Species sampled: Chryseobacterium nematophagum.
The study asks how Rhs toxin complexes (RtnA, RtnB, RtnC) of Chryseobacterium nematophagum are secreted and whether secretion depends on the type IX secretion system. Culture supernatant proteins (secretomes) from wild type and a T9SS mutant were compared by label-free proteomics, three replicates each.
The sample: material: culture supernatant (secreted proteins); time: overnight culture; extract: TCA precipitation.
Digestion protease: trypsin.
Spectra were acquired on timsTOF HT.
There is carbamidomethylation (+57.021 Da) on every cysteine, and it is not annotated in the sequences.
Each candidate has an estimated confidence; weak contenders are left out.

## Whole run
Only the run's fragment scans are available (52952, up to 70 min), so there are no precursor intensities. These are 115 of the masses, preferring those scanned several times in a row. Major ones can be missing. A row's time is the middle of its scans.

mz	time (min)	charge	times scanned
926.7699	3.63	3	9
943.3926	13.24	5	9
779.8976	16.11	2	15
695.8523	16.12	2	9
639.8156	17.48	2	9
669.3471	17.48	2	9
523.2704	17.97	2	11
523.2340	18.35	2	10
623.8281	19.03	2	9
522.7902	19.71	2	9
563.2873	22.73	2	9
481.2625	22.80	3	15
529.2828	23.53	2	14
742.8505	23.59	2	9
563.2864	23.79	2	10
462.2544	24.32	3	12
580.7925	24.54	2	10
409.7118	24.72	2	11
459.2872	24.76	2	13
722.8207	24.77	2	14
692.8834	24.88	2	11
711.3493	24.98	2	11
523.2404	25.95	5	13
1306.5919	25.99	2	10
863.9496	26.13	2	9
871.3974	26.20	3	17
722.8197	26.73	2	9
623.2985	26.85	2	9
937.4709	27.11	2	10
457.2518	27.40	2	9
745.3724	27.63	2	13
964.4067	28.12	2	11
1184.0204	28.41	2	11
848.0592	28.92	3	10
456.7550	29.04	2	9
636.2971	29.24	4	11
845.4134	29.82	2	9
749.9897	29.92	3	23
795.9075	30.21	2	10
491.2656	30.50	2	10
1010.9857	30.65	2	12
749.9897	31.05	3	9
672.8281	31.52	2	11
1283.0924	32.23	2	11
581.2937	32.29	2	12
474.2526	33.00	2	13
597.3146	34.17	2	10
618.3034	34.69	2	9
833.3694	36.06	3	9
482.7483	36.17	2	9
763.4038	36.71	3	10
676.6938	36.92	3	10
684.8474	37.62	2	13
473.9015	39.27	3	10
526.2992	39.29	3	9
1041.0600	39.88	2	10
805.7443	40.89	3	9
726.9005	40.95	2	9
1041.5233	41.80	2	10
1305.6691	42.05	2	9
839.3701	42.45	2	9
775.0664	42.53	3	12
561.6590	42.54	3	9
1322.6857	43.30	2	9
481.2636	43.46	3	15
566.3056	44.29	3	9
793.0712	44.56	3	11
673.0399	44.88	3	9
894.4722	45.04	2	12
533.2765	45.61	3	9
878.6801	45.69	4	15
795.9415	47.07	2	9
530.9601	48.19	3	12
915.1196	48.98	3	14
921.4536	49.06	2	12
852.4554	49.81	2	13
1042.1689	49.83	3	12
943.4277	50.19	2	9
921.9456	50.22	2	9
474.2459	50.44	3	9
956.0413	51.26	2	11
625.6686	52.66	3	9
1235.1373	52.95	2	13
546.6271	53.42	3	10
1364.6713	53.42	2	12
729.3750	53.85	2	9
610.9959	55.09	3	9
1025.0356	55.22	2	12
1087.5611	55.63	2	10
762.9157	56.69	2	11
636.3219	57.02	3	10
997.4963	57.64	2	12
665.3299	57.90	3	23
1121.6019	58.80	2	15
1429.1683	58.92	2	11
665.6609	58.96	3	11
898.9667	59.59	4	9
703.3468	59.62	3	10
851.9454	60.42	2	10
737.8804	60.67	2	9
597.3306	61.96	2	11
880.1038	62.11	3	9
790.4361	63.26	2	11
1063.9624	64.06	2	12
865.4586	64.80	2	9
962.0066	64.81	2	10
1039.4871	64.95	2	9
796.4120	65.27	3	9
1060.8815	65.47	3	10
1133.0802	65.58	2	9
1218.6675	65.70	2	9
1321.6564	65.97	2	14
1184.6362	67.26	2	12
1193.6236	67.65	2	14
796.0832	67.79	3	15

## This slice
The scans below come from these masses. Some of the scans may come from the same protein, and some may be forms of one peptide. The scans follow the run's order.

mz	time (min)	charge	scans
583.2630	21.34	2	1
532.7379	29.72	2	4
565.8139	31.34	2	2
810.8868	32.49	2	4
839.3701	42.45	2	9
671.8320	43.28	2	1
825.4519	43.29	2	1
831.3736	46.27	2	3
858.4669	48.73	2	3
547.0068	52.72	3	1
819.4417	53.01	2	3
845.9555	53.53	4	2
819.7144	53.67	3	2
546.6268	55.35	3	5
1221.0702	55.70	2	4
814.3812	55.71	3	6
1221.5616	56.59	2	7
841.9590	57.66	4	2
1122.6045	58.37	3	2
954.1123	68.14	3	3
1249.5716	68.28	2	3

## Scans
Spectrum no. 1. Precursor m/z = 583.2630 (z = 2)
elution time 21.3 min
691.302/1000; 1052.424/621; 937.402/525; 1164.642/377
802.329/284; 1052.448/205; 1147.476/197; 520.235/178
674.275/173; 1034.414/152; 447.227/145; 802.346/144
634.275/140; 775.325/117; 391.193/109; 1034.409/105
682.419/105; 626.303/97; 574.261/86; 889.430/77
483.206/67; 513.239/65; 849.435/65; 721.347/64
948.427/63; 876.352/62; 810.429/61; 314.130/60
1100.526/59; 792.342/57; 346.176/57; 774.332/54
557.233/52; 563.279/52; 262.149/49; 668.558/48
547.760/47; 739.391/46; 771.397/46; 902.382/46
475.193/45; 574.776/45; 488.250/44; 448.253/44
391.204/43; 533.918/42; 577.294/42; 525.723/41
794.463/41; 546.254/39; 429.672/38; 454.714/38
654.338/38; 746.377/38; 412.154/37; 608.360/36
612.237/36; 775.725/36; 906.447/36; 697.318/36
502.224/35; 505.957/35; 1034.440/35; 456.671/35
Call: LDYT(-h2o)GNEESR
Confidence in the match: 80%
Peak assignments:
691.302/1000 [y6]; 1052.424/621 [y9]; 937.402/525 [y8]; 1164.642/377 [?]
802.329/284 [?]; 1052.448/205 [?]; 1147.476/197 [?]; 520.235/178 [y4]
674.275/173 [y6-NH3]; 1034.414/152 [y9-H2O]; 447.227/145 [?]; 802.346/144 [?]
634.275/140 [y5]; 775.325/117 [b7]; 391.193/109 [y3]; 1034.409/105 [?]
682.419/105 [?]; 626.303/97 [?]; 574.261/86 [precursor-H2O 2+]; 889.430/77 [?]
483.206/67 [?]; 513.239/65 [?]; 849.435/65 [?]; 721.347/64 [?]
948.427/63 [?]; 876.352/62 [?]; 810.429/61 [?]; 314.130/60 [?]
1100.526/59 [?]; 792.342/57 [?]; 346.176/57 [?]; 774.332/54 [y7]
557.233/52 [?]; 563.279/52 [?]; 262.149/49 [y2]; 668.558/48 [?]
547.760/47 [?]; 739.391/46 [?]; 771.397/46 [?]; 902.382/46 [?]
475.193/45 [?]; 574.776/45 [?]; 488.250/44 [?]; 448.253/44 [?]
391.204/43 [?]; 533.918/42 [?]; 577.294/42 [?]; 525.723/41 [?]
794.463/41 [?]; 546.254/39 [?]; 429.672/38 [?]; 454.714/38 [?]
654.338/38 [?]; 746.377/38 [?]; 412.154/37 [?]; 608.360/36 [?]
612.237/36 [?]; 775.725/36 [?]; 906.447/36 [?]; 697.318/36 [?]
502.224/35 [y4-H2O]; 505.957/35 [?]; 1034.440/35 [?]; 456.671/35 [?]

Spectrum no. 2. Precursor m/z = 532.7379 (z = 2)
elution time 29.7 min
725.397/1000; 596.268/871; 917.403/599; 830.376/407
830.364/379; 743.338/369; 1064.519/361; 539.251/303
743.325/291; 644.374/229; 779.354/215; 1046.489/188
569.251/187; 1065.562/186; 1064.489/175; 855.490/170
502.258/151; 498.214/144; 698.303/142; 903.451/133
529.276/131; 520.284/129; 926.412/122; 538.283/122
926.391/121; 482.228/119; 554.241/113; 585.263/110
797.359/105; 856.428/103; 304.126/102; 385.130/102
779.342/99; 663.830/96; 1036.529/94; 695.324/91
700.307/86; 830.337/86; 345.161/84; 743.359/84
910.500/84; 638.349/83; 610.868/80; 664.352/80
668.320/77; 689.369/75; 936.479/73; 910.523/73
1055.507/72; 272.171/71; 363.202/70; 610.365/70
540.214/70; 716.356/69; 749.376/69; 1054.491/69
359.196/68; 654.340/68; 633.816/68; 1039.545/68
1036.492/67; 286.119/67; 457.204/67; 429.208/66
Call: FSSFGGYDGK
Confidence in the match: 99%
Peak assignments:
725.397/1000 [?]; 596.268/871 [y6]; 917.403/599 [y9]; 830.376/407 [?]
830.364/379 [y8]; 743.338/369 [y7]; 1064.519/361 [?]; 539.251/303 [y5]
743.325/291 [?]; 644.374/229 [?]; 779.354/215 [?]; 1046.489/188 [?]
569.251/187 [?]; 1065.562/186 [?]; 1064.489/175 [?]; 855.490/170 [?]
502.258/151 [?]; 498.214/144 [?]; 698.303/142 [?]; 903.451/133 [?]
529.276/131 [?]; 520.284/129 [?]; 926.412/122 [?]; 538.283/122 [?]
926.391/121 [?]; 482.228/119 [y4]; 554.241/113 [?]; 585.263/110 [?]
797.359/105 [?]; 856.428/103 [?]; 304.126/102 [b3-H2O]; 385.130/102 [?]
779.342/99 [?]; 663.830/96 [?]; 1036.529/94 [?]; 695.324/91 [?]
700.307/86 [?]; 830.337/86 [?]; 345.161/84 [?]; 743.359/84 [?]
910.500/84 [?]; 638.349/83 [?]; 610.868/80 [?]; 664.352/80 [?]
668.320/77 [?]; 689.369/75 [?]; 936.479/73 [?]; 910.523/73 [?]
1055.507/72 [?]; 272.171/71 [?]; 363.202/70 [?]; 610.365/70 [?]
540.214/70 [?]; 716.356/69 [?]; 749.376/69 [?]; 1054.491/69 [?]
359.196/68 [?]; 654.340/68 [?]; 633.816/68 [?]; 1039.545/68 [?]
1036.492/67 [?]; 286.119/67 [?]; 457.204/67 [?]; 429.208/66 [?]

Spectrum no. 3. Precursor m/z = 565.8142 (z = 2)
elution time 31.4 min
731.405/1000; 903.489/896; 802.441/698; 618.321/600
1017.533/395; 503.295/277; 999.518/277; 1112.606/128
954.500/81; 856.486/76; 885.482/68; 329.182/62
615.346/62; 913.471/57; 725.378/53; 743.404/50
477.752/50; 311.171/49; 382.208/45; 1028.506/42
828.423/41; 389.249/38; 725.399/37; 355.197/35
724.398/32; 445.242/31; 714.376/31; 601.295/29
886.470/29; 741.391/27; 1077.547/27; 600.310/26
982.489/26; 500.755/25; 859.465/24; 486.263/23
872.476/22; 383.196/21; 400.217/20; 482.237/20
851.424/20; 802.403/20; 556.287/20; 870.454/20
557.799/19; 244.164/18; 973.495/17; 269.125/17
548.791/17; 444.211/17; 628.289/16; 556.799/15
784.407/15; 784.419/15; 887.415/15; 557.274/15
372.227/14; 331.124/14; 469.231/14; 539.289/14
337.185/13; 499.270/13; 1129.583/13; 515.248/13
Call: INTALDNTLR
Confidence in the match: 99%
Peak assignments:
731.405/1000 [y6]; 903.489/896 [y8]; 802.441/698 [y7]; 618.321/600 [y5]
1017.533/395 [y9]; 503.295/277 [y4]; 999.518/277 [y9-H2O]; 1112.606/128 [?]
954.500/81 [?]; 856.486/76 [?]; 885.482/68 [y8-H2O]; 329.182/62 [b3]
615.346/62 [?]; 913.471/57 [?]; 725.378/53 [?]; 743.404/50 [?]
477.752/50 [?]; 311.171/49 [b3-H2O]; 382.208/45 [b4-H2O]; 1028.506/42 [?]
828.423/41 [?]; 389.249/38 [y3]; 725.399/37 [?]; 355.197/35 [?]
724.398/32 [?]; 445.242/31 [?]; 714.376/31 [y6-NH3]; 601.295/29 [y5-NH3]
886.470/29 [y8-NH3]; 741.391/27 [?]; 1077.547/27 [?]; 600.310/26 [y5-H2O]
982.489/26 [?]; 500.755/25 [y9-NH3 2+]; 859.465/24 [?]; 486.263/23 [y4-NH3]
872.476/22 [?]; 383.196/21 [b4-NH3]; 400.217/20 [b4]; 482.237/20 [?]
851.424/20 [?]; 802.403/20 [?]; 556.287/20 [?]; 870.454/20 [?]
557.799/19 [?]; 244.164/18 [?]; 973.495/17 [?]; 269.125/17 [?]
548.791/17 [?]; 444.211/17 [LDNT internal]; 628.289/16 [?]; 556.799/15 [?]
784.407/15 [?]; 784.419/15 [?]; 887.415/15 [?]; 557.274/15 [?]
372.227/14 [y3-NH3]; 331.124/14 [DNT internal]; 469.231/14 [?]; 539.289/14 [?]
337.185/13 [?]; 499.270/13 [?]; 1129.583/13 [?]; 515.248/13 [?]

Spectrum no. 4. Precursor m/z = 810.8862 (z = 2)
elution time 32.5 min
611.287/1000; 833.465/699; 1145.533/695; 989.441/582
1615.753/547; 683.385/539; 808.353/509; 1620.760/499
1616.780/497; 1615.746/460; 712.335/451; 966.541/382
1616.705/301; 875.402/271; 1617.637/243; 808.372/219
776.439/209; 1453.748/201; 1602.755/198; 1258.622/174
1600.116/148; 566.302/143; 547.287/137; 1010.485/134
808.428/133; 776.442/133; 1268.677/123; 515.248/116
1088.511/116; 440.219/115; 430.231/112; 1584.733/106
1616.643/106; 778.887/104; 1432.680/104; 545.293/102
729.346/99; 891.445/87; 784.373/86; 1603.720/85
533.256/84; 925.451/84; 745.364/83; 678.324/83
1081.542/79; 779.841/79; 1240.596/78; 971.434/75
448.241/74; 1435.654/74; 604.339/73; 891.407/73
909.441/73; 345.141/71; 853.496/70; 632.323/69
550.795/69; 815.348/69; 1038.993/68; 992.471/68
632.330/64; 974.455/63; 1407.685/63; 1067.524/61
Call: TSSSLGVNYTPYM(ox)GK
Confidence in the match: 99%
Peak assignments:
611.287/1000 [y5]; 833.465/699 [?]; 1145.533/695 [y10]; 989.441/582 [y8]
1615.753/547 [?]; 683.385/539 [?]; 808.353/509 [?]; 1620.760/499 [precursor]
1616.780/497 [?]; 1615.746/460 [?]; 712.335/451 [y6]; 966.541/382 [?]
1616.705/301 [?]; 875.402/271 [y7]; 1617.637/243 [?]; 808.372/219 [?]
776.439/209 [?]; 1453.748/201 [?]; 1602.755/198 [?]; 1258.622/174 [y11]
1600.116/148 [?]; 566.302/143 [?]; 547.287/137 [y5-CH4SO]; 1010.485/134 [b10]
808.428/133 [?]; 776.442/133 [?]; 1268.677/123 [?]; 515.248/116 [b6-H2O]
1088.511/116 [y9]; 440.219/115 [?]; 430.231/112 [?]; 1584.733/106 [?]
1616.643/106 [?]; 778.887/104 [precursor-CH4SO 2+]; 1432.680/104 [y13]; 545.293/102 [?]
729.346/99 [b8-NH3]; 891.445/87 [?]; 784.373/86 [?]; 1603.720/85 [?]
533.256/84 [b6]; 925.451/84 [?]; 745.364/83 [?]; 678.324/83 [?]
1081.542/79 [y10-CH4SO]; 779.841/79 [?]; 1240.596/78 [y11-H2O]; 971.434/75 [y8-H2O]
448.241/74 [?]; 1435.654/74 [?]; 604.339/73 [?]; 891.407/73 [?]
909.441/73 [b9]; 345.141/71 [b4-H2O]; 853.496/70 [?]; 632.323/69 [b7]
550.795/69 [?]; 815.348/69 [?]; 1038.993/68 [?]; 992.471/68 [b10-H2O]
632.330/64 [?]; 974.455/63 [?]; 1407.685/63 [?]; 1067.524/61 [?]

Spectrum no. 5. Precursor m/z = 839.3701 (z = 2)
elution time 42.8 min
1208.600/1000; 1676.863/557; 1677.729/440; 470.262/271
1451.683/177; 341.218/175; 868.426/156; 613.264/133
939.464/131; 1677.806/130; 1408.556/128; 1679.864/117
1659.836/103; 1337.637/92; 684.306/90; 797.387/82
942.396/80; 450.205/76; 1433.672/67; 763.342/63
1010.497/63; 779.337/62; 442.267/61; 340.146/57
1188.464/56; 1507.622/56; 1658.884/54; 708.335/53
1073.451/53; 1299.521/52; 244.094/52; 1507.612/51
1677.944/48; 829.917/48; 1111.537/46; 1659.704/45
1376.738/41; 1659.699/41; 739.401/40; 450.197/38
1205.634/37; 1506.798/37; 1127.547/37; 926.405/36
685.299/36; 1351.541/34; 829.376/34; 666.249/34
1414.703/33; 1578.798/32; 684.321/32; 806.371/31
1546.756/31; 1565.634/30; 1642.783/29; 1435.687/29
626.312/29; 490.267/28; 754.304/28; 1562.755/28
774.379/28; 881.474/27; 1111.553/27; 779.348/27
Call: LGVGYDMYLDDM(ox)NR
Confidence in the match: 75%
Lower-ranked matches: LGVGYDM(ox)YLDDMNR - 15%
Peak assignments, assuming the first:
1208.600/1000 [?]; 1676.863/557 [?]; 1677.729/440 [precursor]; 470.262/271 [?]
1451.683/177 [?]; 341.218/175 [?]; 868.426/156 [?]; 613.264/133 [?]
939.464/131 [?]; 1677.806/130 [?]; 1408.556/128 [y11]; 1679.864/117 [?]
1659.836/103 [?]; 1337.637/92 [?]; 684.306/90 [?]; 797.387/82 [?]
942.396/80 [y7]; 450.205/76 [?]; 1433.672/67 [?]; 763.342/63 [?]
1010.497/63 [?]; 779.337/62 [y6]; 442.267/61 [?]; 340.146/57 [?]
1188.464/56 [y9]; 1507.622/56 [y12]; 1658.884/54 [?]; 708.335/53 [?]
1073.451/53 [y8]; 1299.521/52 [?]; 244.094/52 [?]; 1507.612/51 [?]
1677.944/48 [?]; 829.917/48 [?]; 1111.537/46 [?]; 1659.704/45 [?]
1376.738/41 [?]; 1659.699/41 [?]; 739.401/40 [?]; 450.197/38 [?]
1205.634/37 [?]; 1506.798/37 [?]; 1127.547/37 [?]; 926.405/36 [?]
685.299/36 [?]; 1351.541/34 [y10]; 829.376/34 [?]; 666.249/34 [y5]
1414.703/33 [?]; 1578.798/32 [?]; 684.321/32 [?]; 806.371/31 [?]
1546.756/31 [?]; 1565.634/30 [?]; 1642.783/29 [?]; 1435.687/29 [?]
626.312/29 [?]; 490.267/28 [b5]; 754.304/28 [y12 2+]; 1562.755/28 [?]
774.379/28 [?]; 881.474/27 [?]; 1111.553/27 [?]; 779.348/27 [?]
Probably mixed in: IINEPTAAALAYGMDK/2 at m/z 839.43, with b3 341.218, y4 450.205, b4 470.262, y5 613.264, y6 684.306, b7 739.401, y7 797.387, y8 868.426, b9 881.474, y9 939.464, y10 1010.497, y11 1111.553, y12 1208.600, y13 1337.637, y14 1451.683

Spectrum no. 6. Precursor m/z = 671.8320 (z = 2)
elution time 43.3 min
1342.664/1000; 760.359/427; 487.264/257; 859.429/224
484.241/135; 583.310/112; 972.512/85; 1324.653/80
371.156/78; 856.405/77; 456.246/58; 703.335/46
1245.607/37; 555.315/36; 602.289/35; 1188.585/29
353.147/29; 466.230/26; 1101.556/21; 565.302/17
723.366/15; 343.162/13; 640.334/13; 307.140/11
Call: PGSELVGTDPNTR
Confidence in the match: 99%
Peak assignments:
1342.664/1000 [precursor]; 760.359/427 [y7]; 487.264/257 [y4]; 859.429/224 [y8]
484.241/135 [b5]; 583.310/112 [b6]; 972.512/85 [y9]; 1324.653/80 [?]
371.156/78 [b4]; 856.405/77 [b9]; 456.246/58 [a5]; 703.335/46 [y6]
1245.607/37 [y12]; 555.315/36 [a6]; 602.289/35 [y5]; 1188.585/29 [y11]
353.147/29 [b4-H2O]; 466.230/26 [b5-H2O]; 1101.556/21 [y10]; 565.302/17 [b6-H2O]
723.366/15 [b8-H2O]; 343.162/13 [a4]; 640.334/13 [b7]; 307.140/11 [?]

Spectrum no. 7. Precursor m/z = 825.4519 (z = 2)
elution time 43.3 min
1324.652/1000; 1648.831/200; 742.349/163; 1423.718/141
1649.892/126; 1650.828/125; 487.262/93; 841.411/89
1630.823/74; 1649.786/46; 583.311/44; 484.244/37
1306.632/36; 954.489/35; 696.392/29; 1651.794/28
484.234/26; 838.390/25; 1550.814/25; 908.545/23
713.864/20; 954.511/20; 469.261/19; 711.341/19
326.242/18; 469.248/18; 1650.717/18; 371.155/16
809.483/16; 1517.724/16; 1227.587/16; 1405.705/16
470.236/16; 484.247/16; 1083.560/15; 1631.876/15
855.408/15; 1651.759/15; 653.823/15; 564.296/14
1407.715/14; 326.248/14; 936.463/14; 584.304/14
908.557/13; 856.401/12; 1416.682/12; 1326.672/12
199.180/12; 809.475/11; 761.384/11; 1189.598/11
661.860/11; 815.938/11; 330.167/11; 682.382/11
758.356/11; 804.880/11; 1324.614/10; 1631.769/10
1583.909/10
Call: LLVPGSELVGT(-h2o)DPNTR
Confidence in the match: 55%
Lower-ranked matches: LLVPGSELVGTD(-h2o)PNTR - 30%
Peak assignments, assuming the first:
1324.652/1000 [y13]; 1648.831/200 [?]; 742.349/163 [y7]; 1423.718/141 [y14]
1649.892/126 [precursor]; 1650.828/125 [?]; 487.262/93 [y4]; 841.411/89 [y8]
1630.823/74 [?]; 1649.786/46 [?]; 583.311/44 [PGSELV internal]; 484.244/37 [PGSEL internal]
1306.632/36 [y13-H2O]; 954.489/35 [?]; 696.392/29 [b7]; 1651.794/28 [?]
484.234/26 [?]; 838.390/25 [?]; 1550.814/25 [?]; 908.545/23 [b9]
713.864/20 [?]; 954.511/20 [y9]; 469.261/19 [?]; 711.341/19 [?]
326.242/18 [b3]; 469.248/18 [y4-H2O]; 1650.717/18 [?]; 371.155/16 [PGSE internal]
809.483/16 [?]; 1517.724/16 [?]; 1227.587/16 [y12]; 1405.705/16 [y14-H2O]
470.236/16 [y4-NH3]; 484.247/16 [?]; 1083.560/15 [?]; 1631.876/15 [?]
855.408/15 [?]; 1651.759/15 [?]; 653.823/15 [y13-H2O 2+]; 564.296/14 [?]
1407.715/14 [?]; 326.248/14 [?]; 936.463/14 [?]; 584.304/14 [?]
908.557/13 [?]; 856.401/12 [?]; 1416.682/12 [?]; 1326.672/12 [?]
199.180/12 [a2]; 809.475/11 [b8]; 761.384/11 [?]; 1189.598/11 [?]
661.860/11 [?]; 815.938/11 [?]; 330.167/11 [SEL internal]; 682.382/11 [?]
758.356/11 [?]; 804.880/11 [?]; 1324.614/10 [?]; 1631.769/10 [?]
1583.909/10 [?]

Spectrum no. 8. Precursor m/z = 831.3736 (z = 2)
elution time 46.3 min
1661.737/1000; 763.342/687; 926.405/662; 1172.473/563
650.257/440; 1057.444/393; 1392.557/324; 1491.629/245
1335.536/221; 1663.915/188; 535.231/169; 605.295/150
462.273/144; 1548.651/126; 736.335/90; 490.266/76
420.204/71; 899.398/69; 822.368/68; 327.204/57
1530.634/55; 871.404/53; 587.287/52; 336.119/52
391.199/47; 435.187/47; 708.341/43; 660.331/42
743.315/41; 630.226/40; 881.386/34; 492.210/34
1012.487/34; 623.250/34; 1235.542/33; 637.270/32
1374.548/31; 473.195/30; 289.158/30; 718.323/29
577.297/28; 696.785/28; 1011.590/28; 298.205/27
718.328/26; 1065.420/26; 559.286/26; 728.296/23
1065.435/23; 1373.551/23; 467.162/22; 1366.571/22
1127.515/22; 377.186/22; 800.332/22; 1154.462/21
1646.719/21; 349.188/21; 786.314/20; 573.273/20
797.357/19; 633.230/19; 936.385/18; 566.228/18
Call: LGVGYDMYLDDMNR
Confidence in the match: 99%
Peak assignments:
1661.737/1000 [precursor]; 763.342/687 [y6]; 926.405/662 [y7]; 1172.473/563 [y9]
650.257/440 [y5]; 1057.444/393 [y8]; 1392.557/324 [y11]; 1491.629/245 [y12]
1335.536/221 [y10]; 1663.915/188 [?]; 535.231/169 [y4]; 605.295/150 [b6]
462.273/144 [a5]; 1548.651/126 [y13]; 736.335/90 [b7]; 490.266/76 [b5]
420.204/71 [y3]; 899.398/69 [b8]; 822.368/68 [precursor-H2O 2+]; 327.204/57 [b4]
1530.634/55 [y13-H2O]; 871.404/53 [a8]; 587.287/52 [b6-H2O]; 336.119/52 [GYD internal]
391.199/47 [?]; 435.187/47 [VGYD internal]; 708.341/43 [a7]; 660.331/42 [?]
743.315/41 [?]; 630.226/40 [?]; 881.386/34 [b8-H2O]; 492.210/34 [?]
1012.487/34 [b9]; 623.250/34 [?]; 1235.542/33 [?]; 637.270/32 [?]
1374.548/31 [y11-H2O]; 473.195/30 [?]; 289.158/30 [?]; 718.323/29 [b7-H2O]
577.297/28 [a6]; 696.785/28 [y11 2+]; 1011.590/28 [?]; 298.205/27 [?]
718.328/26 [?]; 1065.420/26 [?]; 559.286/26 [?]; 728.296/23 [?]
1065.435/23 [?]; 1373.551/23 [?]; 467.162/22 [GYDM internal]; 1366.571/22 [?]
1127.515/22 [b10]; 377.186/22 [GVGY internal]; 800.332/22 [?]; 1154.462/21 [y9-H2O]
1646.719/21 [?]; 349.188/21 [?]; 786.314/20 [?]; 573.273/20 [?]
797.357/19 [?]; 633.230/19 [y5-NH3]; 936.385/18 [?]; 566.228/18 [?]

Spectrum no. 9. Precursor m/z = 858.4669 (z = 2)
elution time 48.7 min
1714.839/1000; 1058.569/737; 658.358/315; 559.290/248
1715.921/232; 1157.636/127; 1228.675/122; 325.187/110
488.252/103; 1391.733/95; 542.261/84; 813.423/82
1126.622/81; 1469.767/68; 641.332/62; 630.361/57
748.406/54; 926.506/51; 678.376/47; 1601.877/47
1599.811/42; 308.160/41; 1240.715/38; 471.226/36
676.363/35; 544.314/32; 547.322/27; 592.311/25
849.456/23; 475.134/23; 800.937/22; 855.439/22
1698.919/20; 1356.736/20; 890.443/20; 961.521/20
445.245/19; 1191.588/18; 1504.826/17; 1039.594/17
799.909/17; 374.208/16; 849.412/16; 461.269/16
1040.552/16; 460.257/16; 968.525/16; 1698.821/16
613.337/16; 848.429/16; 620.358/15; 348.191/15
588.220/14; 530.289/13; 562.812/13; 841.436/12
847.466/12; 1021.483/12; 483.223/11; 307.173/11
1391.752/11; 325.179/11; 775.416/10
Call: NPIYAVPNVGVMSGIGK
Confidence in the match: 99%
Peak assignments:
1714.839/1000 [?]; 1058.569/737 [y11]; 658.358/315 [b6]; 559.290/248 [b5]
1715.921/232 [precursor]; 1157.636/127 [y12]; 1228.675/122 [y13]; 325.187/110 [b3]
488.252/103 [b4]; 1391.733/95 [y14]; 542.261/84 [b5-NH3]; 813.423/82 [?]
1126.622/81 [?]; 1469.767/68 [?]; 641.332/62 [b6-NH3]; 630.361/57 [a6]
748.406/54 [y8]; 926.506/51 [?]; 678.376/47 [?]; 1601.877/47 [y16]
1599.811/42 [?]; 308.160/41 [b3-NH3]; 1240.715/38 [?]; 471.226/36 [b4-NH3]
676.363/35 [?]; 544.314/32 [PIYAV internal]; 547.322/27 [?]; 592.311/25 [y6]
849.456/23 [precursor-H2O 2+]; 475.134/23 [?]; 800.937/22 [?]; 855.439/22 [?]
1698.919/20 [?]; 1356.736/20 [?]; 890.443/20 [?]; 961.521/20 [y10]
445.245/19 [PIYA internal]; 1191.588/18 [?]; 1504.826/17 [y15]; 1039.594/17 [?]
799.909/17 [?]; 374.208/16 [PIY internal]; 849.412/16 [?]; 461.269/16 [y5]
1040.552/16 [y11-H2O]; 460.257/16 [a4]; 968.525/16 [b9]; 1698.821/16 [?]
613.337/16 [?]; 848.429/16 [?]; 620.358/15 [?]; 348.191/15 [IYA internal]
588.220/14 [?]; 530.289/13 [?]; 562.812/13 [?]; 841.436/12 [?]
847.466/12 [y9]; 1021.483/12 [?]; 483.223/11 [?]; 307.173/11 [b3-H2O]
1391.752/11 [?]; 325.179/11 [?]; 775.416/10 [?]

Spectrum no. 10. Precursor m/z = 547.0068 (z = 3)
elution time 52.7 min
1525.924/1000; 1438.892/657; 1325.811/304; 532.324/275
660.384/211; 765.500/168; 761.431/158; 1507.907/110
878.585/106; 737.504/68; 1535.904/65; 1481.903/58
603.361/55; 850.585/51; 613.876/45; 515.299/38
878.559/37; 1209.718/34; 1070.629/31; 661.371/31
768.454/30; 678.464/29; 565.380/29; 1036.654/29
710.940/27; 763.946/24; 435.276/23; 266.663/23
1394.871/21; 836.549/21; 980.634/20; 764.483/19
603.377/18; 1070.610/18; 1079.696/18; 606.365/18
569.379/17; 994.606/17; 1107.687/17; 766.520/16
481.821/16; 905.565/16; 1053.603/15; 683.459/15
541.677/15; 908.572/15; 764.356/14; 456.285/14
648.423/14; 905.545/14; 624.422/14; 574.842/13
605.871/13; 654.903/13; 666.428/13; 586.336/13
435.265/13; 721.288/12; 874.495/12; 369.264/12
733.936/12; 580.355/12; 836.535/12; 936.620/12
Call: LSLVRPVLTGAPFLR
Confidence in the match: 99%
Peak assignments:
1525.924/1000 [y14]; 1438.892/657 [y13]; 1325.811/304 [y12]; 532.324/275 [y4]
660.384/211 [y6]; 765.500/168 [b7]; 761.431/158 [y7]; 1507.907/110 [y14-H2O]
878.585/106 [b8]; 737.504/68 [a7]; 1535.904/65 [?]; 1481.903/58 [?]
603.361/55 [y5]; 850.585/51 [a8]; 613.876/45 [y11 2+]; 515.299/38 [y4-NH3]
878.559/37 [?]; 1209.718/34 [y11-NH3]; 1070.629/31 [y10]; 661.371/31 [?]
768.454/30 [?]; 678.464/29 [?]; 565.380/29 [?]; 1036.654/29 [b10]
710.940/27 [y13-H2O 2+]; 763.946/24 [?]; 435.276/23 [y3]; 266.663/23 [y4 2+]
1394.871/21 [?]; 836.549/21 [?]; 980.634/20 [?]; 764.483/19 [?]
603.377/18 [?]; 1070.610/18 [?]; 1079.696/18 [a11]; 606.365/18 [?]
569.379/17 [b5]; 994.606/17 [?]; 1107.687/17 [b11]; 766.520/16 [?]
481.821/16 [?]; 905.565/16 [?]; 1053.603/15 [y10-NH3]; 683.459/15 [?]
541.677/15 [?]; 908.572/15 [?]; 764.356/14 [?]; 456.285/14 [?]
648.423/14 [b6-H2O]; 905.545/14 [?]; 624.422/14 [?]; 574.842/13 [?]
605.871/13 [?]; 654.903/13 [y12-NH3 2+]; 666.428/13 [b6]; 586.336/13 [y5-NH3]
435.265/13 [?]; 721.288/12 [?]; 874.495/12 [?]; 369.264/12 [LVR internal]
733.936/12 [?]; 580.355/12 [?]; 836.535/12 [?]; 936.620/12 [?]

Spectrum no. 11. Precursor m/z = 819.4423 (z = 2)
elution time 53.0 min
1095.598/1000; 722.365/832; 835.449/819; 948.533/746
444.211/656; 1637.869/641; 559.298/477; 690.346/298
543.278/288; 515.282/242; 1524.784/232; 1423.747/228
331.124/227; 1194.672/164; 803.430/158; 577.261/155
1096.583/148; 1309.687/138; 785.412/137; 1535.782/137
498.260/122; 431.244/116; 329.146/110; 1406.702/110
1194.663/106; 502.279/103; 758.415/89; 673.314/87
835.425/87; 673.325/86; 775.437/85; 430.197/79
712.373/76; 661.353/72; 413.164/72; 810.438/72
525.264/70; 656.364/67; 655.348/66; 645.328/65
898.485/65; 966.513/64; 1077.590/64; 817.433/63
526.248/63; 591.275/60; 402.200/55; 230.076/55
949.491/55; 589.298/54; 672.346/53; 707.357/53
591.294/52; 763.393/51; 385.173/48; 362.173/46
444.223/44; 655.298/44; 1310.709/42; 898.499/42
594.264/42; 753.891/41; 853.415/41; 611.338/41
Call: LTNDVFLLYGAFHK
Confidence in the match: 99%
Peak assignments:
1095.598/1000 [y9]; 722.365/832 [y6]; 835.449/819 [y7]; 948.533/746 [y8]
444.211/656 [b4]; 1637.869/641 [precursor]; 559.298/477 [y5]; 690.346/298 [b6]
543.278/288 [b5]; 515.282/242 [a5]; 1524.784/232 [y13]; 1423.747/228 [y12]
331.124/227 [TND internal]; 1194.672/164 [?]; 803.430/158 [b7]; 577.261/155 [?]
1096.583/148 [?]; 1309.687/138 [y11]; 785.412/137 [b7-H2O]; 1535.782/137 [?]
498.260/122 [?]; 431.244/116 [y3]; 329.146/110 [NDV internal]; 1406.702/110 [y12-NH3]
1194.663/106 [y10]; 502.279/103 [y4]; 758.415/89 [?]; 673.314/87 [b6-NH3]
835.425/87 [?]; 673.325/86 [?]; 775.437/85 [a7]; 430.197/79 [TNDV internal]
712.373/76 [y12 2+]; 661.353/72 [?]; 413.164/72 [?]; 810.438/72 [precursor-H2O 2+]
525.264/70 [b5-H2O]; 656.364/67 [?]; 655.348/66 [y11 2+]; 645.328/65 [?]
898.485/65 [?]; 966.513/64 [?]; 1077.590/64 [?]; 817.433/63 [?]
526.248/63 [b5-NH3]; 591.275/60 [?]; 402.200/55 [?]; 230.076/55 [ND internal]
949.491/55 [?]; 589.298/54 [?]; 672.346/53 [?]; 707.357/53 [?]
591.294/52 [?]; 763.393/51 [?]; 385.173/48 [?]; 362.173/46 [DVF internal]
444.223/44 [?]; 655.298/44 [?]; 1310.709/42 [?]; 898.499/42 [b8-H2O]
594.264/42 [?]; 753.891/41 [y13-H2O 2+]; 853.415/41 [?]; 611.338/41 [?]

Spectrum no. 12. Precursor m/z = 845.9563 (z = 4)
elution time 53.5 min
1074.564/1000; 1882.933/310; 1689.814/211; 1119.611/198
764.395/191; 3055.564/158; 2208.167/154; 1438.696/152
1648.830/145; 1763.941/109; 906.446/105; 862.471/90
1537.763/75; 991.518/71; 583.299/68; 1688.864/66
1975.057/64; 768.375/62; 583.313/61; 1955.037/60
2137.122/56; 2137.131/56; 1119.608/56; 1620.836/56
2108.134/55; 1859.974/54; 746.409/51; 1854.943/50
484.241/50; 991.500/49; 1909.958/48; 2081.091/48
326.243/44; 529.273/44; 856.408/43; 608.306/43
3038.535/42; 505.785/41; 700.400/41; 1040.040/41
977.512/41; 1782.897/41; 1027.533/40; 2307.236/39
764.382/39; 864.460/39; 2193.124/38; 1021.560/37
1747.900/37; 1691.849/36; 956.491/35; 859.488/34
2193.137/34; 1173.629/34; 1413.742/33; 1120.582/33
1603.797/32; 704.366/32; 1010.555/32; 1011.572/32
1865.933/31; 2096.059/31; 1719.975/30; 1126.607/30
Call: LLVPGSELVGTDPNTRNPIYAVPNVGVM(ox)SGIGK
Confidence in the match: 90%
Peak assignments:
1074.564/1000 [y11]; 1882.933/310 [?]; 1689.814/211 [?]; 1119.611/198 [?]
764.395/191 [y8]; 3055.564/158 [y30]; 2208.167/154 [b21]; 1438.696/152 [?]
1648.830/145 [?]; 1763.941/109 [b17]; 906.446/105 [?]; 862.471/90 [?]
1537.763/75 [?]; 991.518/71 [?]; 583.299/68 [PNTRN internal]; 1688.864/66 [?]
1975.057/64 [?]; 768.375/62 [?]; 583.313/61 [PGSELV internal]; 1955.037/60 [?]
2137.122/56 [?]; 2137.131/56 [b20]; 1119.608/56 [?]; 1620.836/56 [?]
2108.134/55 [?]; 1859.974/54 [?]; 746.409/51 [?]; 1854.943/50 [?]
484.241/50 [PGSEL internal]; 991.500/49 [?]; 1909.958/48 [?]; 2081.091/48 [?]
326.243/44 [b3]; 529.273/44 [y11-NH3 2+]; 856.408/43 [?]; 608.306/43 [y6]
3038.535/42 [y30-NH3]; 505.785/41 [?]; 700.400/41 [y8-CH4SO]; 1040.040/41 [?]
977.512/41 [y10]; 1782.897/41 [?]; 1027.533/40 [?]; 2307.236/39 [b22]
764.382/39 [?]; 864.460/39 [?]; 2193.124/38 [?]; 1021.560/37 [?]
1747.900/37 [?]; 1691.849/36 [?]; 956.491/35 [?]; 859.488/34 [?]
2193.137/34 [?]; 1173.629/34 [y12]; 1413.742/33 [?]; 1120.582/33 [?]
1603.797/32 [?]; 704.366/32 [y14 2+]; 1010.555/32 [?]; 1011.572/32 [?]
1865.933/31 [?]; 2096.059/31 [?]; 1719.975/30 [?]; 1126.607/30 [?]

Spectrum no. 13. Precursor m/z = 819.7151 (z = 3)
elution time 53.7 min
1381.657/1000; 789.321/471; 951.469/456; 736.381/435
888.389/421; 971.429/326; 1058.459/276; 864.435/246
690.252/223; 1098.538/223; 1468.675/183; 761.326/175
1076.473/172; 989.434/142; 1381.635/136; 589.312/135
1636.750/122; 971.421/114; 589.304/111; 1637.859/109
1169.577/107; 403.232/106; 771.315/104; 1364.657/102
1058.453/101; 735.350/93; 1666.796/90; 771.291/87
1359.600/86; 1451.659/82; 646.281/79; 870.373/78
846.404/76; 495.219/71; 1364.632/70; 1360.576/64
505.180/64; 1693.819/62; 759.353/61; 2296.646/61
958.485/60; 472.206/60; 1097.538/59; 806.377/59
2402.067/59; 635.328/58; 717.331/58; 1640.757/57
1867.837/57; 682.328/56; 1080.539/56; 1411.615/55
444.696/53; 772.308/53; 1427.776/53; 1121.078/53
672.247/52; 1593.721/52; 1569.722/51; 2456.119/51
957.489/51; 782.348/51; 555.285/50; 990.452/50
Call: AGGM(ox)GDQGVVTSPDAFSQFWNAAK
Confidence in the match: 99%
Peak assignments:
1381.657/1000 [y12]; 789.321/471 [b9]; 951.469/456 [y8]; 736.381/435 [y6]
888.389/421 [b10]; 971.429/326 [b11-H2O]; 1058.459/276 [b12-H2O]; 864.435/246 [y7]
690.252/223 [b8]; 1098.538/223 [y9]; 1468.675/183 [y13]; 761.326/175 [a9]
1076.473/172 [b12]; 989.434/142 [b11]; 1381.635/136 [?]; 589.312/135 [y5]
1636.750/122 [?]; 971.421/114 [?]; 589.304/111 [?]; 1637.859/109 [?]
1169.577/107 [y10]; 403.232/106 [y4]; 771.315/104 [b9-H2O]; 1364.657/102 [?]
1058.453/101 [?]; 735.350/93 [?]; 1666.796/90 [?]; 771.291/87 [?]
1359.600/86 [b15]; 1451.659/82 [y13-NH3]; 646.281/79 [PDAFSQ internal]; 870.373/78 [b10-H2O]
846.404/76 [?]; 495.219/71 [?]; 1364.632/70 [y12-NH3]; 1360.576/64 [?]
505.180/64 [b6]; 1693.819/62 [?]; 759.353/61 [?]; 2296.646/61 [?]
958.485/60 [?]; 472.206/60 [?]; 1097.538/59 [?]; 806.377/59 [?]
2402.067/59 [?]; 635.328/58 [?]; 717.331/58 [?]; 1640.757/57 [?]
1867.837/57 [?]; 682.328/56 [y12-H2O 2+]; 1080.539/56 [y9-H2O]; 1411.615/55 [?]
444.696/53 [?]; 772.308/53 [b9-NH3]; 1427.776/53 [?]; 1121.078/53 [?]
672.247/52 [b8-H2O]; 1593.721/52 [?]; 1569.722/51 [y14]; 2456.119/51 [?]
957.489/51 [?]; 782.348/51 [?]; 555.285/50 [?]; 990.452/50 [?]

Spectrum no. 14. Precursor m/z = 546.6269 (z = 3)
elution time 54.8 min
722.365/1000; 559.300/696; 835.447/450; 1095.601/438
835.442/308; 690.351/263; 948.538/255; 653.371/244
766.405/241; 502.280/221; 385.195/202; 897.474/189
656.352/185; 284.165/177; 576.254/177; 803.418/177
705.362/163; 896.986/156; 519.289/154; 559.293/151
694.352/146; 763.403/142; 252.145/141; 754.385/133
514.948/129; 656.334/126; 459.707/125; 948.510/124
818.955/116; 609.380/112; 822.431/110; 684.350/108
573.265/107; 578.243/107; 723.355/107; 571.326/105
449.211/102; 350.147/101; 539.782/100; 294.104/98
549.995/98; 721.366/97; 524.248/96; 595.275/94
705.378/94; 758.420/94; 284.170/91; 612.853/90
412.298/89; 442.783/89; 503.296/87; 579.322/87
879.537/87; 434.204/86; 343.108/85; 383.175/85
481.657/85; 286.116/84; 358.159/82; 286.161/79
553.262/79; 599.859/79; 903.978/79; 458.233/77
Same neutral mass as scan 11, at another charge, but 2 min later. Shared peaks include scan 11's b6, b7, y4, y5, y6, y7, y8 and y9.
Call: LTNDVFLLYGAFHK
Confidence in the match: 99%
Peak assignments:
722.365/1000 [y6]; 559.300/696 [y5]; 835.447/450 [y7]; 1095.601/438 [y9]
835.442/308 [?]; 690.351/263 [b6]; 948.538/255 [y8]; 653.371/244 [?]
766.405/241 [?]; 502.280/221 [y4]; 385.195/202 [?]; 897.474/189 [?]
656.352/185 [?]; 284.165/177 [?]; 576.254/177 [?]; 803.418/177 [b7]
705.362/163 [?]; 896.986/156 [?]; 519.289/154 [?]; 559.293/151 [?]
694.352/146 [?]; 763.403/142 [?]; 252.145/141 [?]; 754.385/133 [y13-NH3 2+]
514.948/129 [?]; 656.334/126 [?]; 459.707/125 [?]; 948.510/124 [?]
818.955/116 [?]; 609.380/112 [?]; 822.431/110 [?]; 684.350/108 [?]
573.265/107 [?]; 578.243/107 [?]; 723.355/107 [?]; 571.326/105 [?]
449.211/102 [?]; 350.147/101 [?]; 539.782/100 [y9-NH3 2+]; 294.104/98 [?]
549.995/98 [?]; 721.366/97 [?]; 524.248/96 [?]; 595.275/94 [?]
705.378/94 [?]; 758.420/94 [?]; 284.170/91 [y2]; 612.853/90 [?]
412.298/89 [?]; 442.783/89 [?]; 503.296/87 [?]; 579.322/87 [?]
879.537/87 [?]; 434.204/86 [?]; 343.108/85 [?]; 383.175/85 [?]
481.657/85 [?]; 286.116/84 [?]; 358.159/82 [?]; 286.161/79 [?]
553.262/79 [?]; 599.859/79 [?]; 903.978/79 [?]; 458.233/77 [?]

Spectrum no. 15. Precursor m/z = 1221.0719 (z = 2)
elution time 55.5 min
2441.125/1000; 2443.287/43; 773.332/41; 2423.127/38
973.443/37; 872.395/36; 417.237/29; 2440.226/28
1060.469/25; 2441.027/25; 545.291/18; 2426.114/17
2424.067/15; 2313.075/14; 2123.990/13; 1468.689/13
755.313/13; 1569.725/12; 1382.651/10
Compared with scan 13, this peptide measures about 15.99 Da lighter. Shared peaks include that scan's y13 and y14. Shifted by that mass: that scan's b9 to 773.332, b10 to 872.395, b11 to 973.443, b12 to 1060.469.
Call: AGGMGDQGVVTSPDAFSQFWNAAK
Confidence in the match: 60%
Peak assignments:
2441.125/1000 [precursor]; 2443.287/43 [?]; 773.332/41 [b9]; 2423.127/38 [?]
973.443/37 [b11]; 872.395/36 [b10]; 417.237/29 [?]; 2440.226/28 [?]
1060.469/25 [b12]; 2441.027/25 [?]; 545.291/18 [?]; 2426.114/17 [?]
2424.067/15 [?]; 2313.075/14 [y22]; 2123.990/13 [?]; 1468.689/13 [y13]
755.313/13 [b9-H2O]; 1569.725/12 [y14]; 1382.651/10 [?]

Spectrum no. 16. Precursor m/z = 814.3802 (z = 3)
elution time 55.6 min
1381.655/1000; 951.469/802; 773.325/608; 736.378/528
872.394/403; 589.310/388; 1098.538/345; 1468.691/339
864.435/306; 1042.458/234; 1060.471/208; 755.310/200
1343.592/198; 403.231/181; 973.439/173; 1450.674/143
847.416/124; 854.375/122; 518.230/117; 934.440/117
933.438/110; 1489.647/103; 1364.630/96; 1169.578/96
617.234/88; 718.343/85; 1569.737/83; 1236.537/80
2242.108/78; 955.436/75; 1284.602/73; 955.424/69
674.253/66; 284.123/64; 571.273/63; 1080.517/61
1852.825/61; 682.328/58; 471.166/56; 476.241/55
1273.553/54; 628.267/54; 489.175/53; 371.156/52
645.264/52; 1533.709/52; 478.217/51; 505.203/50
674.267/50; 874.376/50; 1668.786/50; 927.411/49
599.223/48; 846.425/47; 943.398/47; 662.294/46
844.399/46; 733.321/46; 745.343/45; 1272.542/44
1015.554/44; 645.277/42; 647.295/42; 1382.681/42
Compared with scan 13, the neutral mass is about 16.00 Da lighter. Recurring here: that scan's y6, y7, y8, y9, y10, y12, y13 and y14. Moved by the same mass: that scan's b6 to 489.175, b8 to 674.253, b9 to 773.325, b10 to 872.394, b11 to 973.439.
Call: AGGMGDQGVVTSPDAFSQFWNAAK
Confidence in the match: 99%
Peak assignments:
1381.655/1000 [y12]; 951.469/802 [y8]; 773.325/608 [b9]; 736.378/528 [y6]
872.394/403 [b10]; 589.310/388 [y5]; 1098.538/345 [y9]; 1468.691/339 [y13]
864.435/306 [y7]; 1042.458/234 [b12-H2O]; 1060.471/208 [b12]; 755.310/200 [b9-H2O]
1343.592/198 [b15]; 403.231/181 [y4]; 973.439/173 [b11]; 1450.674/143 [y13-H2O]
847.416/124 [y7-NH3]; 854.375/122 [b10-H2O]; 518.230/117 [?]; 934.440/117 [y8-NH3]
933.438/110 [?]; 1489.647/103 [?]; 1364.630/96 [y12-NH3]; 1169.578/96 [y10]
617.234/88 [b7]; 718.343/85 [?]; 1569.737/83 [y14]; 1236.537/80 [?]
2242.108/78 [?]; 955.436/75 [b11-H2O]; 1284.602/73 [y11]; 955.424/69 [?]
674.253/66 [b8]; 284.123/64 [PDA internal]; 571.273/63 [?]; 1080.517/61 [y9-H2O]
1852.825/61 [b19]; 682.328/58 [y12-H2O 2+]; 471.166/56 [b6-H2O]; 476.241/55 [y8 2+]
1273.553/54 [b14 M+1]; 628.267/54 [?]; 489.175/53 [b6]; 371.156/52 [SPDA internal]
645.264/52 [?]; 1533.709/52 [?]; 478.217/51 [?]; 505.203/50 [?]
674.267/50 [?]; 874.376/50 [?]; 1668.786/50 [y15]; 927.411/49 [?]
599.223/48 [b7-H2O]; 846.425/47 [?]; 943.398/47 [?]; 662.294/46 [?]
844.399/46 [a10]; 733.321/46 [?]; 745.343/45 [?]; 1272.542/44 [b14]
1015.554/44 [?]; 645.277/42 [?]; 647.295/42 [?]; 1382.681/42 [?]

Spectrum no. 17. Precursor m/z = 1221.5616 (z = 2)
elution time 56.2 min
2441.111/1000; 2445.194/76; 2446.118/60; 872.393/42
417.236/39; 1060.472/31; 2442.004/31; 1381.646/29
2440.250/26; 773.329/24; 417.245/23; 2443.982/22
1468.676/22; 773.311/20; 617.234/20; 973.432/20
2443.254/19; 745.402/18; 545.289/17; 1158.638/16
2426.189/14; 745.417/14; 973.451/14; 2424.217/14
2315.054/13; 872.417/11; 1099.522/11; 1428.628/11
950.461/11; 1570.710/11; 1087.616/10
Call: AGGMGDQGVVTSPDAFSQ(deam)FWNAAK
Confidence in the match: 40%
Lower-ranked matches: AGGMGDQGVVTSPDAFSQFWN(deam)AAK - 35%; AGGMGDQGVVTSPDAFSQFWNAAK as its M+1 isotope - 10%
Peak assignments, assuming the first:
2441.111/1000 [?]; 2445.194/76 [?]; 2446.118/60 [?]; 872.393/42 [b10]
417.236/39 [?]; 1060.472/31 [b12]; 2442.004/31 [?]; 1381.646/29 [?]
2440.250/26 [?]; 773.329/24 [b9]; 417.245/23 [?]; 2443.982/22 [?]
1468.676/22 [?]; 773.311/20 [?]; 617.234/20 [b7]; 973.432/20 [b11]
2443.254/19 [?]; 745.402/18 [?]; 545.289/17 [?]; 1158.638/16 [?]
2426.189/14 [?]; 745.417/14 [?]; 973.451/14 [?]; 2424.217/14 [?]
2315.054/13 [?]; 872.417/11 [?]; 1099.522/11 [y9]; 1428.628/11 [?]
950.461/11 [?]; 1570.710/11 [y14]; 1087.616/10 [?]

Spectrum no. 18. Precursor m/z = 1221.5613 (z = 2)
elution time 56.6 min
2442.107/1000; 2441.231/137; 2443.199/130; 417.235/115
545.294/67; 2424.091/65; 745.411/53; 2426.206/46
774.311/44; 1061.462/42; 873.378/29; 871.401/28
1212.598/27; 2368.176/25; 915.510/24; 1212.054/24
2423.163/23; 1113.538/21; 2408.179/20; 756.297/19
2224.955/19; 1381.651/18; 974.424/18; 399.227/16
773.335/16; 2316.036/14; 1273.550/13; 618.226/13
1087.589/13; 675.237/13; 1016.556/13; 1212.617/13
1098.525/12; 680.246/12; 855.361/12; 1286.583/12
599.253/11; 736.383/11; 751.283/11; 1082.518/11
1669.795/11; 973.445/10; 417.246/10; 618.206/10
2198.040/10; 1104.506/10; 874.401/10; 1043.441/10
Relative to scan 16, the neutral mass is about 0.99 Da heavier. Shared peaks include scan 16's y6, y9 and y12. Shifted by that mass: scan 16's b7 to 618.226, b8 to 675.237, b9 to 774.311, b10 to 873.378, b11 to 974.424.
Call: AGGMGDQ(deam)GVVTSPDAFSQFWNAAK
Confidence in the match: 80%
Peak assignments:
2442.107/1000 [precursor]; 2441.231/137 [?]; 2443.199/130 [?]; 417.235/115 [?]
545.294/67 [?]; 2424.091/65 [?]; 745.411/53 [?]; 2426.206/46 [?]
774.311/44 [b9]; 1061.462/42 [b12]; 873.378/29 [b10]; 871.401/28 [?]
1212.598/27 [?]; 2368.176/25 [?]; 915.510/24 [?]; 1212.054/24 [?]
2423.163/23 [?]; 1113.538/21 [?]; 2408.179/20 [?]; 756.297/19 [b9-H2O]
2224.955/19 [b22]; 1381.651/18 [y12]; 974.424/18 [b11]; 399.227/16 [?]
773.335/16 [?]; 2316.036/14 [?]; 1273.550/13 [b14]; 618.226/13 [b7]
1087.589/13 [?]; 675.237/13 [b8]; 1016.556/13 [?]; 1212.617/13 [?]
1098.525/12 [y9]; 680.246/12 [?]; 855.361/12 [b10-H2O]; 1286.583/12 [?]
599.253/11 [?]; 736.383/11 [y6]; 751.283/11 [?]; 1082.518/11 [?]
1669.795/11 [?]; 973.445/10 [?]; 417.246/10 [?]; 618.206/10 [?]
2198.040/10 [?]; 1104.506/10 [?]; 874.401/10 [?]; 1043.441/10 [b12-H2O]

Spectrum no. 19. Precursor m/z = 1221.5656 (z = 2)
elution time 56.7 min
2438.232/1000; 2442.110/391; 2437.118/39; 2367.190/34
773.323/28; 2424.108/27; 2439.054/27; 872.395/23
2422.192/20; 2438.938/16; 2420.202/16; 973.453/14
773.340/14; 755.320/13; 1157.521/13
Call: AGGMGDQGVVTSPDAFSQFWNAAK as its M+1 isotope
Confidence in the match: 55%
Peak assignments:
2438.232/1000 [?]; 2442.110/391 [?]; 2437.118/39 [?]; 2367.190/34 [?]
773.323/28 [b9]; 2424.108/27 [?]; 2439.054/27 [?]; 872.395/23 [b10]
2422.192/20 [?]; 2438.938/16 [?]; 2420.202/16 [?]; 973.453/14 [b11]
773.340/14 [?]; 755.320/13 [b9-H2O]; 1157.521/13 [b13]

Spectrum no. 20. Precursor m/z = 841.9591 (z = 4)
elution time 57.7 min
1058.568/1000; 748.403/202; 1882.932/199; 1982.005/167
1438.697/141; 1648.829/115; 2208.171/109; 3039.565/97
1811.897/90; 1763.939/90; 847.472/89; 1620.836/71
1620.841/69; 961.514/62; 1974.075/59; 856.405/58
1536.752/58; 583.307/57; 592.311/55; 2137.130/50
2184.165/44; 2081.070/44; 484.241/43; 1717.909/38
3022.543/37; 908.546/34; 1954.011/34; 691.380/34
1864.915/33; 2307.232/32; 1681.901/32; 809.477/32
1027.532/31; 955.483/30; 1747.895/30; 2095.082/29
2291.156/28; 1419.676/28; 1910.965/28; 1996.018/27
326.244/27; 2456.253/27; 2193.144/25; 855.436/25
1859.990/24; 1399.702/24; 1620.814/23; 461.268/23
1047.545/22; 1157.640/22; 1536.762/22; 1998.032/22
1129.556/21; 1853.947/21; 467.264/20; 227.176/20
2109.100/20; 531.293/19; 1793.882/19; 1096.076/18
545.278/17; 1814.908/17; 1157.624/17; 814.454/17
Compared with scan 12, this peptide measures about 15.99 Da lighter. The peaks in common include that scan's b3, b17, b20, b21 and b22. Shifted by that mass: scan 12's y6 to 592.311, y8 to 748.403, y10 to 961.514, y11 to 1058.568, y12 to 1157.640.
Call: LLVPGSELVGTDPNTRNPIYAVPNVGVMSGIGK
Confidence in the match: 99%
Peak assignments:
1058.568/1000 [y11]; 748.403/202 [y8]; 1882.932/199 [?]; 1982.005/167 [?]
1438.697/141 [?]; 1648.829/115 [?]; 2208.171/109 [b21]; 3039.565/97 [y30]
1811.897/90 [?]; 1763.939/90 [b17]; 847.472/89 [y9]; 1620.836/71 [?]
1620.841/69 [?]; 961.514/62 [y10]; 1974.075/59 [b19]; 856.405/58 [?]
1536.752/58 [?]; 583.307/57 [PGSELV internal]; 592.311/55 [y6]; 2137.130/50 [b20]
2184.165/44 [y21]; 2081.070/44 [?]; 484.241/43 [PGSEL internal]; 1717.909/38 [?]
3022.543/37 [y30-NH3]; 908.546/34 [b9]; 1954.011/34 [?]; 691.380/34 [y7]
1864.915/33 [?]; 2307.232/32 [b22]; 1681.901/32 [?]; 809.477/32 [b8]
1027.532/31 [?]; 955.483/30 [?]; 1747.895/30 [?]; 2095.082/29 [?]
2291.156/28 [?]; 1419.676/28 [?]; 1910.965/28 [?]; 1996.018/27 [?]
326.244/27 [b3]; 2456.253/27 [?]; 2193.144/25 [?]; 855.436/25 [?]
1859.990/24 [?]; 1399.702/24 [?]; 1620.814/23 [?]; 461.268/23 [y5]
1047.545/22 [?]; 1157.640/22 [y12]; 1536.762/22 [?]; 1998.032/22 [?]
1129.556/21 [?]; 1853.947/21 [?]; 467.264/20 [PNVGV internal]; 227.176/20 [b2]
2109.100/20 [?]; 531.293/19 [?]; 1793.882/19 [?]; 1096.076/18 [b21-NH3 2+]
545.278/17 [?]; 1814.908/17 [?]; 1157.624/17 [?]; 814.454/17 [?]

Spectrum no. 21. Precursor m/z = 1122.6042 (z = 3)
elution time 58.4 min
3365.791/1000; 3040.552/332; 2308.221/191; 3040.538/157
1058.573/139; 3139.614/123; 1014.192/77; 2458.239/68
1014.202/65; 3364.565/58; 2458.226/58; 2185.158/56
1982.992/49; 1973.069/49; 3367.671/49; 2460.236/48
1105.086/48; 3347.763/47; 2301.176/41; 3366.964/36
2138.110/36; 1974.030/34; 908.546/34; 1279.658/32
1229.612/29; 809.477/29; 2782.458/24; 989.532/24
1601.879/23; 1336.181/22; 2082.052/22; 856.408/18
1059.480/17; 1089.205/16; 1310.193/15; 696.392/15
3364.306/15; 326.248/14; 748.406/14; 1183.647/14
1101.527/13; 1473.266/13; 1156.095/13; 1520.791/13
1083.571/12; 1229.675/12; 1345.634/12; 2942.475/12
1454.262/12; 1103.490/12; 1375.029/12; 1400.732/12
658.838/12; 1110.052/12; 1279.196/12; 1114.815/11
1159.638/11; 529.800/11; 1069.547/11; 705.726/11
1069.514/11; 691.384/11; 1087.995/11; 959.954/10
Relative to scan 20, this peptide measures about 0.98 Da heavier. The peaks in common include that scan's b3, b8, b9, y7, y8 and y11. Shifted by that mass: that scan's b20 to 2138.110, b22 to 2308.221, y21 to 2185.158, y30 to 3040.538.
Call: LLVPGSELVGTDPN(deam)TRNPIYAVPNVGVMSGIGK
Confidence in the match: 70%
Lower-ranked matches: LLVPGSELVGTDPNTRN(deam)PIYAVPNVGVMSGIGK - 20%
Peak assignments, assuming the first:
3365.791/1000 [precursor]; 3040.552/332 [?]; 2308.221/191 [b22]; 3040.538/157 [y30]
1058.573/139 [y11]; 3139.614/123 [y31]; 1014.192/77 [y30 3+]; 2458.239/68 [y24]
1014.202/65 [?]; 3364.565/58 [?]; 2458.226/58 [?]; 2185.158/56 [y21]
1982.992/49 [?]; 1973.069/49 [y19]; 3367.671/49 [?]; 2460.236/48 [?]
1105.086/48 [b21 2+]; 3347.763/47 [?]; 2301.176/41 [?]; 3366.964/36 [?]
2138.110/36 [b20]; 1974.030/34 [?]; 908.546/34 [b9]; 1279.658/32 [?]
1229.612/29 [y24 2+]; 809.477/29 [b8]; 2782.458/24 [y27-NH3]; 989.532/24 [?]
1601.879/23 [y16]; 1336.181/22 [?]; 2082.052/22 [?]; 856.408/18 [?]
1059.480/17 [?]; 1089.205/16 [?]; 1310.193/15 [?]; 696.392/15 [b7]
3364.306/15 [?]; 326.248/14 [b3]; 748.406/14 [y8]; 1183.647/14 [?]
1101.527/13 [?]; 1473.266/13 [?]; 1156.095/13 [?]; 1520.791/13 [y30 2+]
1083.571/12 [?]; 1229.675/12 [?]; 1345.634/12 [?]; 2942.475/12 [?]
1454.262/12 [?]; 1103.490/12 [?]; 1375.029/12 [?]; 1400.732/12 [?]
658.838/12 [?]; 1110.052/12 [?]; 1279.196/12 [?]; 1114.815/11 [?]
1159.638/11 [?]; 529.800/11 [?]; 1069.547/11 [b20 2+]; 705.726/11 [?]
1069.514/11 [?]; 691.384/11 [y7]; 1087.995/11 [?]; 959.954/10 [?]

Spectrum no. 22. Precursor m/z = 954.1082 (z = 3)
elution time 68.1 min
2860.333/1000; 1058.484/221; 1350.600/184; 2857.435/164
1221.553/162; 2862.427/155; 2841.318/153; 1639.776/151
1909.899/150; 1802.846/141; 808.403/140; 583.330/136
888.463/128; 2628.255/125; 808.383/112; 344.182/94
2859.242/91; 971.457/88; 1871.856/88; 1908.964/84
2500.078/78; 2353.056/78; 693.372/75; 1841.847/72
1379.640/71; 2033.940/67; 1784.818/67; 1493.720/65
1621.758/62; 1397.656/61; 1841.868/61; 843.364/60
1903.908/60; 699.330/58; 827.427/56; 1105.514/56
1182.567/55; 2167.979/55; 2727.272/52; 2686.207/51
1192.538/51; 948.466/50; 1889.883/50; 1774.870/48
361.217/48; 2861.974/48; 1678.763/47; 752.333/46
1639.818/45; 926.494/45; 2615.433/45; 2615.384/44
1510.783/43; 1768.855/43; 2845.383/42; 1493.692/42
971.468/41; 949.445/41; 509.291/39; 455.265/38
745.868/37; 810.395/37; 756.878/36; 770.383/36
Call: SFKNPNSIMYSGALEYSYDNAFSVR
Confidence in the match: 90%
Peak assignments:
2860.333/1000 [precursor]; 1058.484/221 [y9]; 1350.600/184 [y11]; 2857.435/164 [?]
1221.553/162 [y10]; 2862.427/155 [?]; 2841.318/153 [?]; 1639.776/151 [b15]
1909.899/150 [?]; 1802.846/141 [b16]; 808.403/140 [y7]; 583.330/136 [?]
888.463/128 [b8]; 2628.255/125 [?]; 808.383/112 [?]; 344.182/94 [?]
2859.242/91 [?]; 971.457/88 [y8]; 1871.856/88 [b17-H2O]; 1908.964/84 [?]
2500.078/78 [b22]; 2353.056/78 [b21]; 693.372/75 [y6]; 1841.847/72 [y16]
1379.640/71 [b13-H2O]; 2033.940/67 [?]; 1784.818/67 [b16-H2O]; 1493.720/65 [b14-NH3]
1621.758/62 [b15-H2O]; 1397.656/61 [b13]; 1841.868/61 [?]; 843.364/60 [?]
1903.908/60 [?]; 699.330/58 [b13 2+]; 827.427/56 [?]; 1105.514/56 [?]
1182.567/55 [b10]; 2167.979/55 [b19]; 2727.272/52 [?]; 2686.207/51 [b24]
1192.538/51 [y21 2+]; 948.466/50 [?]; 1889.883/50 [b17]; 1774.870/48 [?]
361.217/48 [y3]; 2861.974/48 [?]; 1678.763/47 [y15]; 752.333/46 [?]
1639.818/45 [?]; 926.494/45 [?]; 2615.433/45 [?]; 2615.384/44 [?]
1510.783/43 [?]; 1768.855/43 [?]; 2845.383/42 [?]; 1493.692/42 [?]
971.468/41 [?]; 949.445/41 [?]; 509.291/39 [?]; 455.265/38 [?]
745.868/37 [?]; 810.395/37 [?]; 756.878/36 [?]; 770.383/36 [?]

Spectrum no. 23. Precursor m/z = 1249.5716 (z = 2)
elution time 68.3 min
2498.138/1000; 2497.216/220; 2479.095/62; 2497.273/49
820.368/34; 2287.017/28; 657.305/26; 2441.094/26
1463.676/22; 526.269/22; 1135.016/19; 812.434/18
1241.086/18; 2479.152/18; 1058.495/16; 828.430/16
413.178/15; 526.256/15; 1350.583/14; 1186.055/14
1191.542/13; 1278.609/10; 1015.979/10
Call: NPNSIMYSGALEYSYDNAFSVR
Confidence in the match: 90%
Peak assignments:
2498.138/1000 [precursor]; 2497.216/220 [?]; 2479.095/62 [?]; 2497.273/49 [?]
820.368/34 [b7]; 2287.017/28 [y20]; 657.305/26 [b6]; 2441.094/26 [?]
1463.676/22 [y12]; 526.269/22 [?]; 1135.016/19 [y20-H2O 2+]; 812.434/18 [?]
1241.086/18 [?]; 2479.152/18 [?]; 1058.495/16 [y9]; 828.430/16 [?]
413.178/15 [b4]; 526.256/15 [b5]; 1350.583/14 [y11]; 1186.055/14 [?]
1191.542/13 [?]; 1278.609/10 [?]; 1015.979/10 [?]

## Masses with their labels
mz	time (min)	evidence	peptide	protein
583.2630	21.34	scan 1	LDYT(-h2o)GNEESR (uncertain)	Type IX secretion system protein PorV domain-containing protein (A0A3M7LDE2), if the peptide is right
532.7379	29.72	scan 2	FSSFGGYDGK	Type IX secretion system protein PorV domain-containing protein (A0A3M7LDE2)
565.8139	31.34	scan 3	INTALDNTLR	Type IX secretion system protein PorV domain-containing protein (A0A3M7LDE2)
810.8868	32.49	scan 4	TSSSLGVNYTPYM(ox)GK	Type IX secretion system protein PorV domain-containing protein (A0A3M7LDE2)
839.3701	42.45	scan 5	LGVGYDMYLDDM(ox)NR (site uncertain)	Type IX secretion system protein PorV domain-containing protein (A0A3M7LDE2)
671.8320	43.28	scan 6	PGSELVGTDPNTR	Type IX secretion system protein PorV domain-containing protein (A0A3M7LDE2)
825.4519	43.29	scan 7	LLVPGSELVGT(-h2o)DPNTR (site uncertain)	Type IX secretion system protein PorV domain-containing protein (A0A3M7LDE2)
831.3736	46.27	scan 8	LGVGYDMYLDDMNR	Type IX secretion system protein PorV domain-containing protein (A0A3M7LDE2)
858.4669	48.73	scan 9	NPIYAVPNVGVMSGIGK	Type IX secretion system protein PorV domain-containing protein (A0A3M7LDE2)
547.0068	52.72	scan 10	LSLVRPVLTGAPFLR	Type IX secretion system protein PorV domain-containing protein (A0A3M7LDE2)
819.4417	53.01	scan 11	LTNDVFLLYGAFHK	Type IX secretion system protein PorV domain-containing protein (A0A3M7LDE2)
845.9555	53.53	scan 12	LLVPGSELVGTDPNTRNPIYAVPNVGVM(ox)SGIGK	Type IX secretion system protein PorV domain-containing protein (A0A3M7LDE2)
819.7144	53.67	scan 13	AGGM(ox)GDQGVVTSPDAFSQFWNAAK	Type IX secretion system protein PorV domain-containing protein (A0A3M7LDE2)
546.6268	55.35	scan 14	LTNDVFLLYGAFHK	Type IX secretion system protein PorV domain-containing protein (A0A3M7LDE2)
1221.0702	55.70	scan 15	AGGMGDQGVVTSPDAFSQFWNAAK (uncertain)	Type IX secretion system protein PorV domain-containing protein (A0A3M7LDE2), if the peptide is right
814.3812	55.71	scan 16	AGGMGDQGVVTSPDAFSQFWNAAK	Type IX secretion system protein PorV domain-containing protein (A0A3M7LDE2)
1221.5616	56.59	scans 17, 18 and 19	AGGMGDQ(deam)GVVTSPDAFSQFWNAAK (uncertain)	Type IX secretion system protein PorV domain-containing protein (A0A3M7LDE2), if the peptide is right
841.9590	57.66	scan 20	LLVPGSELVGTDPNTRNPIYAVPNVGVMSGIGK	Type IX secretion system protein PorV domain-containing protein (A0A3M7LDE2)
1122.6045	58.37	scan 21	LLVPGSELVGTDPN(deam)TRNPIYAVPNVGVMSGIGK (site uncertain)	Type IX secretion system protein PorV domain-containing protein (A0A3M7LDE2)
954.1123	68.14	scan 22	SFKNPNSIMYSGALEYSYDNAFSVR	Type IX secretion system protein PorV domain-containing protein (A0A3M7LDE2)
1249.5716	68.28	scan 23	NPNSIMYSGALEYSYDNAFSVR	Type IX secretion system protein PorV domain-containing protein (A0A3M7LDE2)

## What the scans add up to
- Scans 2, 3, 4, 5, 6, 7, 8, 9, 10, 11, 12, 13, 14, 16, 17, 20, 21, 22 and 23: 13 peptides of Type IX secretion system protein PorV domain-containing protein (D1631_08170, A0A3M7LDE2). These scans cover residues 24-38, 45-68, 74-102, 201-210, 242-255, 265-322 and 362-371 of its 387 residues. Scans 1, 15, 18 and 19 may belong here too.